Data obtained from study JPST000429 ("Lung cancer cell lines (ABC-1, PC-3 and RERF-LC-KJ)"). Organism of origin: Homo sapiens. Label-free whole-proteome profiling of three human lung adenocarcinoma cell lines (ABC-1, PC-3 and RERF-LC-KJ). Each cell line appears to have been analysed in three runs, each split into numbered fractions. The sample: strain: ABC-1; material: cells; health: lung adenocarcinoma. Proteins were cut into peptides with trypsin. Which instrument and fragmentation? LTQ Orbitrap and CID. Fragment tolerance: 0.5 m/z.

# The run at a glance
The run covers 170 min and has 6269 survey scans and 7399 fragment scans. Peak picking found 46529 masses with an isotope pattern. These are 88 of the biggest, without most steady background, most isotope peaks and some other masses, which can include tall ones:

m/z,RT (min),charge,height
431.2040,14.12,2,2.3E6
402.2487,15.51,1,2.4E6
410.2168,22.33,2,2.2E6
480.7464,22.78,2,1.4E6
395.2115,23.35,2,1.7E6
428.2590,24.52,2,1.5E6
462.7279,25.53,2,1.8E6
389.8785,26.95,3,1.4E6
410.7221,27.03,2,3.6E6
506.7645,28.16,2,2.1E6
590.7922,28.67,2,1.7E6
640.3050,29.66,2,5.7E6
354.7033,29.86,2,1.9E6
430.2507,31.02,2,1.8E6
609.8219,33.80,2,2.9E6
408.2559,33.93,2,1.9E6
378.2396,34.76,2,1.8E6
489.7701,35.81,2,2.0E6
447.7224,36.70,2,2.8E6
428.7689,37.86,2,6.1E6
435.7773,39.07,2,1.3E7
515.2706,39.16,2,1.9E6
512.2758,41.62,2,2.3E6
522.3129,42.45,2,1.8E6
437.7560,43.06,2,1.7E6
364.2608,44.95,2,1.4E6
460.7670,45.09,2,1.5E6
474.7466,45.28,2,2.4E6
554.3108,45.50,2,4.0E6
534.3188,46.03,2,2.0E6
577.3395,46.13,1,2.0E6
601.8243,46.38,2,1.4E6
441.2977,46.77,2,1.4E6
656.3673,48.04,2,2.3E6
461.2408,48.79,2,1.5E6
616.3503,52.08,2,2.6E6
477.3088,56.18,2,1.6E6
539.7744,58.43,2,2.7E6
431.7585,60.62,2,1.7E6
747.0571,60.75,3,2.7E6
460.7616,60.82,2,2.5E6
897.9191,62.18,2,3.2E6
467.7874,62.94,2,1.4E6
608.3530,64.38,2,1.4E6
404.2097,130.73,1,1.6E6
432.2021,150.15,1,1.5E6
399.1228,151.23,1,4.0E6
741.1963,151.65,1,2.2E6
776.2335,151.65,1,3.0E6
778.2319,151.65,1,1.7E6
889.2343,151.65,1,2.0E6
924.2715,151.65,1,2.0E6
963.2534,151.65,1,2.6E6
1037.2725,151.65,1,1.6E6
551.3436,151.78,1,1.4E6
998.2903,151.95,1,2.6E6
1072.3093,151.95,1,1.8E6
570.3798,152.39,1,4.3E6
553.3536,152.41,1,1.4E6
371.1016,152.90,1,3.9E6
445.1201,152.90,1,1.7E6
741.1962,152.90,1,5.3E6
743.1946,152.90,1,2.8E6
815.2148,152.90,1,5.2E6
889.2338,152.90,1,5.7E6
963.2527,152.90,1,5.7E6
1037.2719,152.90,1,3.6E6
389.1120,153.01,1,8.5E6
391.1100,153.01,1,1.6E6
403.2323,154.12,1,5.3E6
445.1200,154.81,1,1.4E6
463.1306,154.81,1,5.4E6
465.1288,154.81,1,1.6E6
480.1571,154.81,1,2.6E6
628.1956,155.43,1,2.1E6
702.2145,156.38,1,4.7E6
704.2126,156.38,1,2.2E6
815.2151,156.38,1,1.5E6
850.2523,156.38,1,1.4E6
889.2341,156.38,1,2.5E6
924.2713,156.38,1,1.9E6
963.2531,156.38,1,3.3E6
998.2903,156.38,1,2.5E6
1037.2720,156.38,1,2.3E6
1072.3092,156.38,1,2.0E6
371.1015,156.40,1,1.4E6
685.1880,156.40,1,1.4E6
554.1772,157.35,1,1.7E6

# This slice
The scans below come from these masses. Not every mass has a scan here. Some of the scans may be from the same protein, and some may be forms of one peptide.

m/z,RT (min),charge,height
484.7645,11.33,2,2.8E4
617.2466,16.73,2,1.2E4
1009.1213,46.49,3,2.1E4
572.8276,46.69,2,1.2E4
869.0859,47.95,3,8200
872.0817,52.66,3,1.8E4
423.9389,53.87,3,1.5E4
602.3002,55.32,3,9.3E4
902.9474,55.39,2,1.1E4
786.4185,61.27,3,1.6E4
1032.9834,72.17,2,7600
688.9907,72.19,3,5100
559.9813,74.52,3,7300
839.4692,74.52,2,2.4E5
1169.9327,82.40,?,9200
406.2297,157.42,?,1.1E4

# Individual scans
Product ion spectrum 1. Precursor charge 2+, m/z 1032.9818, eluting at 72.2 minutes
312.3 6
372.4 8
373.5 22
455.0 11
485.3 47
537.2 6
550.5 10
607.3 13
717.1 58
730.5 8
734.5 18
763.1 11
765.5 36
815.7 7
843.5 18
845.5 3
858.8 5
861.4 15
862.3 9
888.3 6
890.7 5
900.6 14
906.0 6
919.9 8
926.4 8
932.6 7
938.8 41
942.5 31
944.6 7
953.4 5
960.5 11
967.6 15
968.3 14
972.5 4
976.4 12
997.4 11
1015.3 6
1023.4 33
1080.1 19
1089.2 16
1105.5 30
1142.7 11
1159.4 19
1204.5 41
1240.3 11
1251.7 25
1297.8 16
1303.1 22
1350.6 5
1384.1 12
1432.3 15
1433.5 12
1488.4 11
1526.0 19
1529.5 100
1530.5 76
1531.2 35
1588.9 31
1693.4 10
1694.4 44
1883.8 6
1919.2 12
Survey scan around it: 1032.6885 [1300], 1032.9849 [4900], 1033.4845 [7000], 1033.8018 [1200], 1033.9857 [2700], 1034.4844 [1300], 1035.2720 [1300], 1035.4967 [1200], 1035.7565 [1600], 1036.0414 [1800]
Fragment annotation:
y(3) +PQK 372.4
y(4) +I 485.3
y(7) +EGC[+71.0371] 845.5
y(8) +M 976.4
y(9) +E 1105.5
y(10) +V 1204.5
y(12) +EV 1432.3
y(12)++ 717.1
y(13) +P 1529.5
y(13)++ 765.5
y(14)++ +W 858.8
b(7) 861.4
b(8) +V 960.5
b(9) +E 1089.2
y(16)-H2O 1883.8
a(8) 932.6
b(8)-H2O or y(16)-H2O++ 942.5
b(7) M+1 862.3
y(13) M+1 1530.5
Best candidate: YEGWPEVVEMEGC[+71.0371]IPQK
Match confidence: high

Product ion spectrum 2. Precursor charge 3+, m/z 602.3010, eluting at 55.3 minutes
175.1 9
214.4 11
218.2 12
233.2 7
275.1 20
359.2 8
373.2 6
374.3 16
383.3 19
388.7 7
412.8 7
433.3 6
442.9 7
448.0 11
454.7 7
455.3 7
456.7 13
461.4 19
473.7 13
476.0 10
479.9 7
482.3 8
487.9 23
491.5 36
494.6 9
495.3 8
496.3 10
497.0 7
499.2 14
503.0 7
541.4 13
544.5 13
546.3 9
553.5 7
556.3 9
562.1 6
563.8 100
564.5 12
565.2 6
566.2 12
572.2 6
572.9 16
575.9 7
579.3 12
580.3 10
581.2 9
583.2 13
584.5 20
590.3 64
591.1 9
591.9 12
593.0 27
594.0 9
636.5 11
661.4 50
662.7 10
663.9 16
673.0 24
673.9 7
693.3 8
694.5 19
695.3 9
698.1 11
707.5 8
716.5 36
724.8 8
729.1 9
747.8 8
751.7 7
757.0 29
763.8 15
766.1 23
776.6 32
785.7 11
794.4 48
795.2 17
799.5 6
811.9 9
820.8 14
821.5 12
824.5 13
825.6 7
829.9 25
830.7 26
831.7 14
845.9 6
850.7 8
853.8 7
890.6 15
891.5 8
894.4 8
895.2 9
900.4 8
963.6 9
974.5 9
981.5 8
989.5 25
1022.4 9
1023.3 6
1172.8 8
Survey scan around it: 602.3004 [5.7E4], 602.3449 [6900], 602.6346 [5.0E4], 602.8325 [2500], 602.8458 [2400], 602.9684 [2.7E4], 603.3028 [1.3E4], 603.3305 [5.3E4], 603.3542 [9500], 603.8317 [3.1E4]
Fragment annotation:
y(2) +AK 218.2
y(4) +VG 374.3
y(5) +S 461.4
y(6) +E 590.3
y(7) +A 661.4
y(8) +Y 824.5
y(8)++ 412.8
y(11)++ +AES 556.3
b(6) 694.5
b(7)++ +A 383.3
b(8)++ +E 448.0
b(9) +S 981.5
b(9)++ 491.5
b(10)++ +Y 572.9
b(12)++ +AE 673.0
b(13)++ +S 716.5
b(14)++ +V 766.1
b(15)++ +G 794.4
b(16)++ +A 829.9
b(9)-H2O 963.6
b(9)-H2O++ 482.3
b(10)-H2O++ 563.8
b(12)-H2O++ 663.9
b(13)-H2O++ 707.5
b(6) M+1 695.3
y(8) M+1 825.6
Best candidate: HVSIQEAESYAESVGAK
Match confidence: very high

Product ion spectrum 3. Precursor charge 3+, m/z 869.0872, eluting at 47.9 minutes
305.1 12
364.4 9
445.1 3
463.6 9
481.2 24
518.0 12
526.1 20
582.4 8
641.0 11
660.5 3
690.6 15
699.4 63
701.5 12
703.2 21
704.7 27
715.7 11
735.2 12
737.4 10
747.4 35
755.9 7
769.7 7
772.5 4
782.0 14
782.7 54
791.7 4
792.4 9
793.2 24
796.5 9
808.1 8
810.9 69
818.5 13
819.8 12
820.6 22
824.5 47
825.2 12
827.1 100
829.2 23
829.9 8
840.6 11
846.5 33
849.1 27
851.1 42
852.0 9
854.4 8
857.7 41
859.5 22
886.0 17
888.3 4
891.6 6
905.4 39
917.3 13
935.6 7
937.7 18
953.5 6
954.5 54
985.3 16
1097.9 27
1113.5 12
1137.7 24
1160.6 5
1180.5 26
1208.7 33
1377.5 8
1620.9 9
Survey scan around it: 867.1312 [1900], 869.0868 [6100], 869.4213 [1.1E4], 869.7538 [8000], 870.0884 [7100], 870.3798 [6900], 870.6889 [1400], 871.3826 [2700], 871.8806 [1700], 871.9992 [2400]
Fragment annotation:
y(3) +GTK 305.1
y(9)++ 445.1
y(16)++ 699.4
y(17)++ +A 735.2
y(19)++ +PS 827.1
y(20)++ +E 891.6
b(9) 824.5
b(10) +E 953.5
b(12) +PS 1137.7
b(13) +A 1208.7
b(19) 1620.9
b(19)++ 810.9
b(20)++ +P 859.5
y(16)-H2O++ 690.6
y(18)-H2O++ 769.7
b(10)-H2O 935.6
b(16)-H2O++ 701.5
a(9) 796.5
Best candidate: SISSSSFGAEPSAPGGGGSPGAC[+71.0371]PALGTK
Match confidence: high

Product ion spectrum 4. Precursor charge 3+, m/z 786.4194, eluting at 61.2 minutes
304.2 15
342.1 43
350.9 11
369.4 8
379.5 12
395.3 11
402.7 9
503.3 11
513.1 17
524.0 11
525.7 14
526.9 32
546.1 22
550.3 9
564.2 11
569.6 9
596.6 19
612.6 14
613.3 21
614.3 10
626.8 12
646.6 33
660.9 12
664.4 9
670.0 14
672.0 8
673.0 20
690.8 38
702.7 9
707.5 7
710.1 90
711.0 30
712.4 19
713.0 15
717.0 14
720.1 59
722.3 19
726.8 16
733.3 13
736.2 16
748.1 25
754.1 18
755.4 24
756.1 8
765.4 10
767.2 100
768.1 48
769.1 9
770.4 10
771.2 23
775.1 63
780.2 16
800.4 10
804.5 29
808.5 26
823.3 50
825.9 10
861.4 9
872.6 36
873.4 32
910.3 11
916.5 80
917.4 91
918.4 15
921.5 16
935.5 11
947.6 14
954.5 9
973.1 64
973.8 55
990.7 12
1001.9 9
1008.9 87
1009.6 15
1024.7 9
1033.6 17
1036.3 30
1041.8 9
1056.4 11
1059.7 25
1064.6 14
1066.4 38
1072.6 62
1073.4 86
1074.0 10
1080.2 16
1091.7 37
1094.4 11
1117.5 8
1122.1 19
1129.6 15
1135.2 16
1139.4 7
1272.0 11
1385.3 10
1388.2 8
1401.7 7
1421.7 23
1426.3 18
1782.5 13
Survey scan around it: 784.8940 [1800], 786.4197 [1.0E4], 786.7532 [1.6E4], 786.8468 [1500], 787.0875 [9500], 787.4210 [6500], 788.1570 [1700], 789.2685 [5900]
Fragment annotation:
y(6)++ 369.4
y(7) +A 808.5
y(21)++ 1122.1
b(5) 513.1
b(10)++ 525.7
b(15)++ 775.1
b(21)++ 1091.7
y(8)-H2O 861.4
y(10)-H2O 1117.5
y(13)-H2O 1401.7
b(10)-NH3 1033.6
prec-H2O+++ 780.2
Best candidate: IAC[+71.0371]GPPQAKLNGQQAALASQYR selected as M+1
Match confidence: very low

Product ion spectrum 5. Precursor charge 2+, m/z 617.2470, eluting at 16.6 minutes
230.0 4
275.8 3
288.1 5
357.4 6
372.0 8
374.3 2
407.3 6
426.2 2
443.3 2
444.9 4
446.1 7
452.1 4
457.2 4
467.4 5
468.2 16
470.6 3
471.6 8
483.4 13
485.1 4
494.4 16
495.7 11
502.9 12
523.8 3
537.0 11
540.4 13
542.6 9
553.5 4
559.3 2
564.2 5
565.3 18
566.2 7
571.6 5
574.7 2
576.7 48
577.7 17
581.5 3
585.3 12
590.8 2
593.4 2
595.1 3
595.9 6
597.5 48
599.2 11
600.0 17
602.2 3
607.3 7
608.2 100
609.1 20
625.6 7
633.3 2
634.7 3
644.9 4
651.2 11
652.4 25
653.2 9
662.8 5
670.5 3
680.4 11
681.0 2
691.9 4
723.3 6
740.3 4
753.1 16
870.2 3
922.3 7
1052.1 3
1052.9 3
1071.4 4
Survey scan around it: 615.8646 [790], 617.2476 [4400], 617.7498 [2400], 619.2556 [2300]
Fragment annotation:
y(4) 494.4
y(5) +A 565.3
y(6) +D 680.4
y(8)++ +YM(+15.99) 495.7
b(3) +QDY 407.3
b(6) +M(+15.99)DA 740.3
b(5)-H2O 651.2
b(5)-NH3 652.4
b(6)-NH3 723.3
prec-H2O++ 608.2
y(5) M+1 566.2
Best candidate: QDYM(+15.99)DAM(+15.99)AEK
Match confidence: very high

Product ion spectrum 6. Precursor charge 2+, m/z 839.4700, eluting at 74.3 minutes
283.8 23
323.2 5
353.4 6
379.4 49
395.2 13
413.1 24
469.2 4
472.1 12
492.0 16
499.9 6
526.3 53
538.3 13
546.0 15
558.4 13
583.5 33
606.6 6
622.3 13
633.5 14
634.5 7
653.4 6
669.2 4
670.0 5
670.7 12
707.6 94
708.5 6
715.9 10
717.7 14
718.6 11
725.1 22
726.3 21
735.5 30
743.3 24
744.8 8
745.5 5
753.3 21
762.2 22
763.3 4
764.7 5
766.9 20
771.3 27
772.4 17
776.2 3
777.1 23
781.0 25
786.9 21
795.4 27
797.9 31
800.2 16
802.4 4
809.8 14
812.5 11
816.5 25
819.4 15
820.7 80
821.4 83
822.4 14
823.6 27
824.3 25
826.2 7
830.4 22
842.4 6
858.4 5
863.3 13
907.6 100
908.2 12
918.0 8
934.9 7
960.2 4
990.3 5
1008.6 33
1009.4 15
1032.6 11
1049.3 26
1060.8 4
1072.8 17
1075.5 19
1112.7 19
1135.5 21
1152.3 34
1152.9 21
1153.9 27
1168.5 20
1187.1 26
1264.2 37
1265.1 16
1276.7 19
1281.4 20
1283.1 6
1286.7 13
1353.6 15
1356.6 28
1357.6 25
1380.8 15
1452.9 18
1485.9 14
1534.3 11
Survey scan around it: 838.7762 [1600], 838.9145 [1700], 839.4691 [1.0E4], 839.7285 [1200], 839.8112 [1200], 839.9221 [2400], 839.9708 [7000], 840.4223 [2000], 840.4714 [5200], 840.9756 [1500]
Fragment annotation:
y(3) +GFR 379.4
y(5) +NL 606.6
y(6) +T 707.6
y(7) +I 820.7
y(8) +S 907.6
y(9) +T 1008.6
y(11) +GS 1152.9
y(12)++ +L 633.5
y(13) +D 1380.8
b(4) 413.1
b(5) +L 526.3
b(6) +G 583.5
b(7) +S 670.7
b(8) +T 771.3
b(9) +S 858.4
b(11) +IT 1072.8
y(7)-H2O 802.4
b(4)-H2O 395.2
b(7)-NH3 653.4
b(15)-H2O 1485.9
y(6) M+1 708.5
b(8) M+1 772.4
Best candidate: LIADLGSTSITNLGFR
Match confidence: very high

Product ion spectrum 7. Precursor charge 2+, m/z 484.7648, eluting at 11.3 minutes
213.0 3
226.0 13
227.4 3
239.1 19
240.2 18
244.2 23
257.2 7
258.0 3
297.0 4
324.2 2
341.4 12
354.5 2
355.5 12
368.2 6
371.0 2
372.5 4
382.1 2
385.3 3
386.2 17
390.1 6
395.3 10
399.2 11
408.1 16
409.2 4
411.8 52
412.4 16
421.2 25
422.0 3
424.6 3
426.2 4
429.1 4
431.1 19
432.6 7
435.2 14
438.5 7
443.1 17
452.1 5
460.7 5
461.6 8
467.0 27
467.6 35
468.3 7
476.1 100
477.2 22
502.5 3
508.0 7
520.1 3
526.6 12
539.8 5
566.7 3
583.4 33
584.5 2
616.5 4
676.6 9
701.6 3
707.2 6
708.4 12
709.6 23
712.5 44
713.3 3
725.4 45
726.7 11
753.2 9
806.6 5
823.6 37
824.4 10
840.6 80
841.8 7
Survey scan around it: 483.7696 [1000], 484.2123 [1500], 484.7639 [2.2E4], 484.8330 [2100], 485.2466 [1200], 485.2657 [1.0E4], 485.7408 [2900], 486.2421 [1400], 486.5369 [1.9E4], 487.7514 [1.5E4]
Fragment annotation:
y(2) +PK 244.2
y(6) 583.4
y(7) +E 712.5
y(8) +Q 840.6
b(2) +KQ 257.2
b(3) +E 386.2
b(7) 725.4
b(2)-H2O 239.1
b(3)-H2O 368.2
b(4)-NH3 426.2
b(7)-NH3 708.4
b(8)++ or y(8)-H2O++ 411.8
prec-H2O++ 476.1
y(6) M+1 584.5
Best candidate: KQEGPGQPK
Match confidence: very high

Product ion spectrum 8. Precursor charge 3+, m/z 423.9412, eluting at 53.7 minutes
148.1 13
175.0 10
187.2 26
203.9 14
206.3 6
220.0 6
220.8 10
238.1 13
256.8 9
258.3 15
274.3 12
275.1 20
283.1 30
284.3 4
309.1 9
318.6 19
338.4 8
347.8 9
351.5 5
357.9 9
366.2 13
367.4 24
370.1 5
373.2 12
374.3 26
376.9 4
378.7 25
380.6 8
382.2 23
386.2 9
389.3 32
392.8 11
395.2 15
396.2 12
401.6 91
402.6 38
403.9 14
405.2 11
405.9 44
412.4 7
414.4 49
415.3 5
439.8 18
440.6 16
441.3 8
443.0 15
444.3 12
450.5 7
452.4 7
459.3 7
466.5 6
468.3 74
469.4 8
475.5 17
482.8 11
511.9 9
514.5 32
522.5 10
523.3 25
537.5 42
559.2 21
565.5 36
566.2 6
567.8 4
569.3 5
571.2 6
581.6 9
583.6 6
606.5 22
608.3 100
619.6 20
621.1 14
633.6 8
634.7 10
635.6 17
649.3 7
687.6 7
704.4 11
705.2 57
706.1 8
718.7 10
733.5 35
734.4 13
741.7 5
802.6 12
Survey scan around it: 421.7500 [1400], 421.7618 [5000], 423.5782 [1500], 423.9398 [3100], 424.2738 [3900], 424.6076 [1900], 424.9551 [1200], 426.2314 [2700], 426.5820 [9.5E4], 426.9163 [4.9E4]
Fragment annotation:
y(5) 537.5
y(6) +A 608.3
y(7) +P 705.2
y(8) +P 802.6
y(8)++ 401.6
b(4) 468.3
b(5) +P 565.5
b(7) +PA 733.5
b(9)++ +LG 452.4
b(7)++ or y(3) 367.4
b(4) M+1 469.4
y(7) M+1 706.1
b(7) M+1 734.4
Best candidate: KLIIPPALGYGK
Match confidence: very high

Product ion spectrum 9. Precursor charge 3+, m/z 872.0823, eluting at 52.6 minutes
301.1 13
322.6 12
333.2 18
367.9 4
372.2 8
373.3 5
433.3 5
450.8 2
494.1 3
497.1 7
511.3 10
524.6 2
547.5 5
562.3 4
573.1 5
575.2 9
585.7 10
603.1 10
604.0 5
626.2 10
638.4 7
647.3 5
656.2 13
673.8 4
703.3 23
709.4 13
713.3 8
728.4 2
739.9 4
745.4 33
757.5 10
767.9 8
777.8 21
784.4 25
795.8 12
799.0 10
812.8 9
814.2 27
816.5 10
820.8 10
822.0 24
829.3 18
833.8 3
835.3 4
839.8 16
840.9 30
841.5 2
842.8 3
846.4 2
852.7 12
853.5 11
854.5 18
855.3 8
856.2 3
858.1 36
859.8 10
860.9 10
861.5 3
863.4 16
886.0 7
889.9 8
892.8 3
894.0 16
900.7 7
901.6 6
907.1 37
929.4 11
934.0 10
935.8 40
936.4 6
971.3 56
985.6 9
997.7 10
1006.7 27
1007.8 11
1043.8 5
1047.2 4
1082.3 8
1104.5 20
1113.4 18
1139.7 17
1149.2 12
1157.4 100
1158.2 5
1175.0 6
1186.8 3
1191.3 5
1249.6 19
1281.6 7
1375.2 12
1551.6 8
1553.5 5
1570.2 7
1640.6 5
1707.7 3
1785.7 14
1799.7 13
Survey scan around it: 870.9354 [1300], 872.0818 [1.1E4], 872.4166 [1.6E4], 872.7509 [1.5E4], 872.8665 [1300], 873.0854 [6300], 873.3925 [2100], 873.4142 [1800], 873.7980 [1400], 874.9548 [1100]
Fragment annotation:
y(3) +PGK 301.1
y(4) +A 372.2
y(8) 829.3
y(15)++ 745.4
y(18)++ +PPE 907.1
y(19)++ +G 935.8
y(20)++ +A 971.3
y(21)++ +A 1006.7
b(6) 603.1
b(19) 1785.7
b(24)++ 1157.4
b(7)-H2O 656.2
b(14)-H2O 1249.6
a(6) 575.2
b(17)++ or b(9)-H2O 784.4
b(18)++ or y(17)++ 858.1
b(6) M+1 604.0
Best candidate: TEDSGLAAGPPEAAGENFAPC[+71.0371]SVAPGK
Match confidence: high

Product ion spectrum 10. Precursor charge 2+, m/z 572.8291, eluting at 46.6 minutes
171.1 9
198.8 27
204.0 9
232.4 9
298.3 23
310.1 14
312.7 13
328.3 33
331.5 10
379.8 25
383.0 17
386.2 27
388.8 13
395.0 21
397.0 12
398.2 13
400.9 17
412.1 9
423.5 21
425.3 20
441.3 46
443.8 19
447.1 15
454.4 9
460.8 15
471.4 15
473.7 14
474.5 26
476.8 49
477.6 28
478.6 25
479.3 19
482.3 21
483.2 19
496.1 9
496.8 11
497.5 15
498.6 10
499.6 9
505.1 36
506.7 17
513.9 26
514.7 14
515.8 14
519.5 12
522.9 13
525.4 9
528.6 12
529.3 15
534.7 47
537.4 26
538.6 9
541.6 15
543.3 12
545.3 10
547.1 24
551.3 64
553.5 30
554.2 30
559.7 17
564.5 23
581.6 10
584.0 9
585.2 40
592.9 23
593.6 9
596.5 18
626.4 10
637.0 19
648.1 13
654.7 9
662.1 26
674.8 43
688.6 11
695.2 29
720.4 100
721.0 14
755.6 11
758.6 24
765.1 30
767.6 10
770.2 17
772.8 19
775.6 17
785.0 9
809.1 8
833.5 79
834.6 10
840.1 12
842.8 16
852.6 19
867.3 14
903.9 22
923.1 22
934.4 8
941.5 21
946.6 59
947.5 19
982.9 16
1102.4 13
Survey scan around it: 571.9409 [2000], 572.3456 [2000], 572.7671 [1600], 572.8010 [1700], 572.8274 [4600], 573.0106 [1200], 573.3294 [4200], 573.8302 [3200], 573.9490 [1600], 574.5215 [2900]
Fragment annotation:
y(2) +GK 204.0
y(5) +GC[+71.0371]V 534.7
y(7) +GE 720.4
y(8) +L 833.5
y(9) +L 946.6
b(4) 425.3
b(5) +G 482.3
b(9) 941.5
a(2) 171.1
y(8) M+1 834.6
y(9) M+1 947.5
Best candidate: VVLLGEGC[+71.0371]VGK
Match confidence: high

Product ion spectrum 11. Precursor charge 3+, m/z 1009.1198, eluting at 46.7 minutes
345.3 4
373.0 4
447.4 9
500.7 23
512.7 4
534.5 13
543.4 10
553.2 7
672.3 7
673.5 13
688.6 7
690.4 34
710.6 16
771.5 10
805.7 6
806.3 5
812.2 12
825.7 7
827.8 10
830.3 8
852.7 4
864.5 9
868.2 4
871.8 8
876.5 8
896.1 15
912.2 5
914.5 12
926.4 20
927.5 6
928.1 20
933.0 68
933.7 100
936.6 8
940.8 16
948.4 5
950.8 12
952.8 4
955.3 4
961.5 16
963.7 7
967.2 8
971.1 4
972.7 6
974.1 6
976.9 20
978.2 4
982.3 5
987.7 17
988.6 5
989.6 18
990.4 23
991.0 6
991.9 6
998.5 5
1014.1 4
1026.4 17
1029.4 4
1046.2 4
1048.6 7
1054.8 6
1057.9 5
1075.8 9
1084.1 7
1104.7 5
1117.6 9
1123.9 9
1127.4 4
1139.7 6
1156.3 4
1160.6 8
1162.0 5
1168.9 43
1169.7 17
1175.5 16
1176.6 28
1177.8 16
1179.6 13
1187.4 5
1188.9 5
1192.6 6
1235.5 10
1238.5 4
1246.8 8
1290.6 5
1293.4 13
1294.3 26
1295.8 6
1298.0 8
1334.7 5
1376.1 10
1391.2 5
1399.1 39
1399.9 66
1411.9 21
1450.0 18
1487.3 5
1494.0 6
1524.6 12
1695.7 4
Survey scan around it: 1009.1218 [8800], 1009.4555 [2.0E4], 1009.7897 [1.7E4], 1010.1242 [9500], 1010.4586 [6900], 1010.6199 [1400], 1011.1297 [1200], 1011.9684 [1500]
Fragment annotation:
y(5) 447.4
y(6) +S 534.5
y(8) +GV 690.4
y(10) +AD 876.5
y(11) +L 989.6
y(12) +D 1104.7
y(13) +A 1175.5
y(14) +D 1290.6
y(16) +FS 1524.6
y(22)++ 1014.1
y(24)++ +NH 1139.7
y(29)++ 1399.1
y(30)+++ +M 976.9
b(9)++ 500.7
b(19)++ 961.5
b(21)++ +DL 1075.8
b(23)++ +AD 1168.9
b(25)++ +GV 1246.8
b(29)++ 1411.9
y(8)-H2O 672.3
y(8)-NH3 673.5
Best candidate: PMPNPNPNHPSSSGSFSDADLADGVSGGEGK
Match confidence: high

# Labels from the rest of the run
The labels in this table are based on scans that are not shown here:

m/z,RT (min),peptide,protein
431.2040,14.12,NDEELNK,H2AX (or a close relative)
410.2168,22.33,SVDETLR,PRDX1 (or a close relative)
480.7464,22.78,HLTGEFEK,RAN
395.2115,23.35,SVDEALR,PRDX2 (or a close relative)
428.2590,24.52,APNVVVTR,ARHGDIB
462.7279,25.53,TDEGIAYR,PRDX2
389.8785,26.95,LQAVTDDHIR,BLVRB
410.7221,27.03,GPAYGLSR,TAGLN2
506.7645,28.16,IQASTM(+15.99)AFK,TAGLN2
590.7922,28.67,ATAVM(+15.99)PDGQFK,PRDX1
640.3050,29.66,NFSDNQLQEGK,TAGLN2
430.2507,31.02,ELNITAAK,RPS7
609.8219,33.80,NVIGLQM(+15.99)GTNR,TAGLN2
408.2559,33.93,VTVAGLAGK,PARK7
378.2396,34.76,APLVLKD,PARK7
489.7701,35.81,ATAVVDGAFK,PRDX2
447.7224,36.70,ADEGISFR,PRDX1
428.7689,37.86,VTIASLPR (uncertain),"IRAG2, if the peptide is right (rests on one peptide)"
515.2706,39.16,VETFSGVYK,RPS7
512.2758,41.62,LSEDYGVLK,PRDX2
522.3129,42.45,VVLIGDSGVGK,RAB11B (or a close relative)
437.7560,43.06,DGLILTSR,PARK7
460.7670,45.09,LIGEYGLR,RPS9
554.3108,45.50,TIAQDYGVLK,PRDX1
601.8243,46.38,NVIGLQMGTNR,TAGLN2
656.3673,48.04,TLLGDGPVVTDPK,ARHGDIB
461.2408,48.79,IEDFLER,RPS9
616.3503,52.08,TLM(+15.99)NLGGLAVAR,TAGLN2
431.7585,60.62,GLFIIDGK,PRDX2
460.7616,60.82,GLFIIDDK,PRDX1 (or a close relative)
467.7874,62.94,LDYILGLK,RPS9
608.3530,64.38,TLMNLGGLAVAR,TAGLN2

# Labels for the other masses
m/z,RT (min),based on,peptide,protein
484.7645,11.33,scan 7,KQEGPGQPK,PRKRIP1
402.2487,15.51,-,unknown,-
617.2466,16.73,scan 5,QDYM(+15.99)DAM(+15.99)AEK,PRKRIP1
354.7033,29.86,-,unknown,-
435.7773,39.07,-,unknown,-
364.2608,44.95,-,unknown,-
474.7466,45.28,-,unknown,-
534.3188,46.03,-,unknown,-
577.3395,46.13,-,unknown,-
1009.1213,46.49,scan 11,PMPNPNPNHPSSSGSFSDADLADGVSGGEGK,-
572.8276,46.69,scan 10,VVLLGEGC[+71.0371]VGK,RAB21
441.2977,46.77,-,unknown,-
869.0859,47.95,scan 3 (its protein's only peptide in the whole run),SISSSSFGAEPSAPGGGGSPGAC[+71.0371]PALGTK,RTN3 (rests on one peptide)
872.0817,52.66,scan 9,TEDSGLAAGPPEAAGENFAPC[+71.0371]SVAPGK,FLYWCH2
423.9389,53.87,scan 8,KLIIPPALGYGK,FKBP14
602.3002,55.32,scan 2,HVSIQEAESYAESVGAK,RAB21
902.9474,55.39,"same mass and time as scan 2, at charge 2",HVSIQEAESYAESVGAK,RAB21
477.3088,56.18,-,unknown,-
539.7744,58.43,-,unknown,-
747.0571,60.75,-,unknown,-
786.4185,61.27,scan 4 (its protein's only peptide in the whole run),IAC[+71.0371]GPPQAKLNGQQAALASQYR selected as M+1 (only a guess),"PRRC2C, if the peptide is right (rests on one peptide)"
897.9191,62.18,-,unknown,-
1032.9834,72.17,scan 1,YEGWPEVVEMEGC[+71.0371]IPQK,FAM3C
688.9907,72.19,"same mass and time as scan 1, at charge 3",YEGWPEVVEMEGC[+71.0371]IPQK,FAM3C
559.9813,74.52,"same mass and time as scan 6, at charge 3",LIADLGSTSITNLGFR,FAM3C
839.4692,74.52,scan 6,LIADLGSTSITNLGFR,FAM3C
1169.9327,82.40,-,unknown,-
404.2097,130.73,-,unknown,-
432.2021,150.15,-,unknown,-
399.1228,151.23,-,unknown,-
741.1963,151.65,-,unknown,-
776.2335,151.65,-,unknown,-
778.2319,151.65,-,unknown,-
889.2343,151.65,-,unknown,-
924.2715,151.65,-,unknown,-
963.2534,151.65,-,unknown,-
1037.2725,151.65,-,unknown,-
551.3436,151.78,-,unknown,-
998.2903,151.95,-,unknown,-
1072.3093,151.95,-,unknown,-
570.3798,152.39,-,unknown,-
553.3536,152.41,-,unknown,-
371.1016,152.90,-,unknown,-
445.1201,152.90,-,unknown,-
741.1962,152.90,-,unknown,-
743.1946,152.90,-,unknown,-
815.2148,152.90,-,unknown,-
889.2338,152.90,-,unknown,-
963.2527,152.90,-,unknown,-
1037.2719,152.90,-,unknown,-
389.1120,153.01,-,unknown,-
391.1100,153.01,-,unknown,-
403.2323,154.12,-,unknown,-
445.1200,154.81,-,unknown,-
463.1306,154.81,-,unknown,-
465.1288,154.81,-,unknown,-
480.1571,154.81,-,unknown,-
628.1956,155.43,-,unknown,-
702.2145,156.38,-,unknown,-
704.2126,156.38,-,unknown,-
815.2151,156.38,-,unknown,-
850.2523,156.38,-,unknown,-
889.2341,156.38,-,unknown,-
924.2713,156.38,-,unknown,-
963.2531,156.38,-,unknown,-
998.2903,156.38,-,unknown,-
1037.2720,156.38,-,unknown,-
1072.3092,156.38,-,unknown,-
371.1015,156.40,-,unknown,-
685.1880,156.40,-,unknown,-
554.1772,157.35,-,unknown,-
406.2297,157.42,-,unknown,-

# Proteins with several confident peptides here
- Scans 1 and 6: 2 peptides of Protein FAM3C (FAM3C, Q92520). These scans cover residues 164-179 and 209-225 of its 227 residues.
- Scans 2 and 10: 2 peptides of Ras-related protein Rab-21 (RAB21, Q9UL25). These scans cover residues 22-32 and 141-157 of its 225 residues.
- Scans 5 and 7: 2 peptides of PRKR-interacting protein 1 (PRKRIP1, Q9H875). These scans cover residues 93-102 and 150-158 of its 184 residues.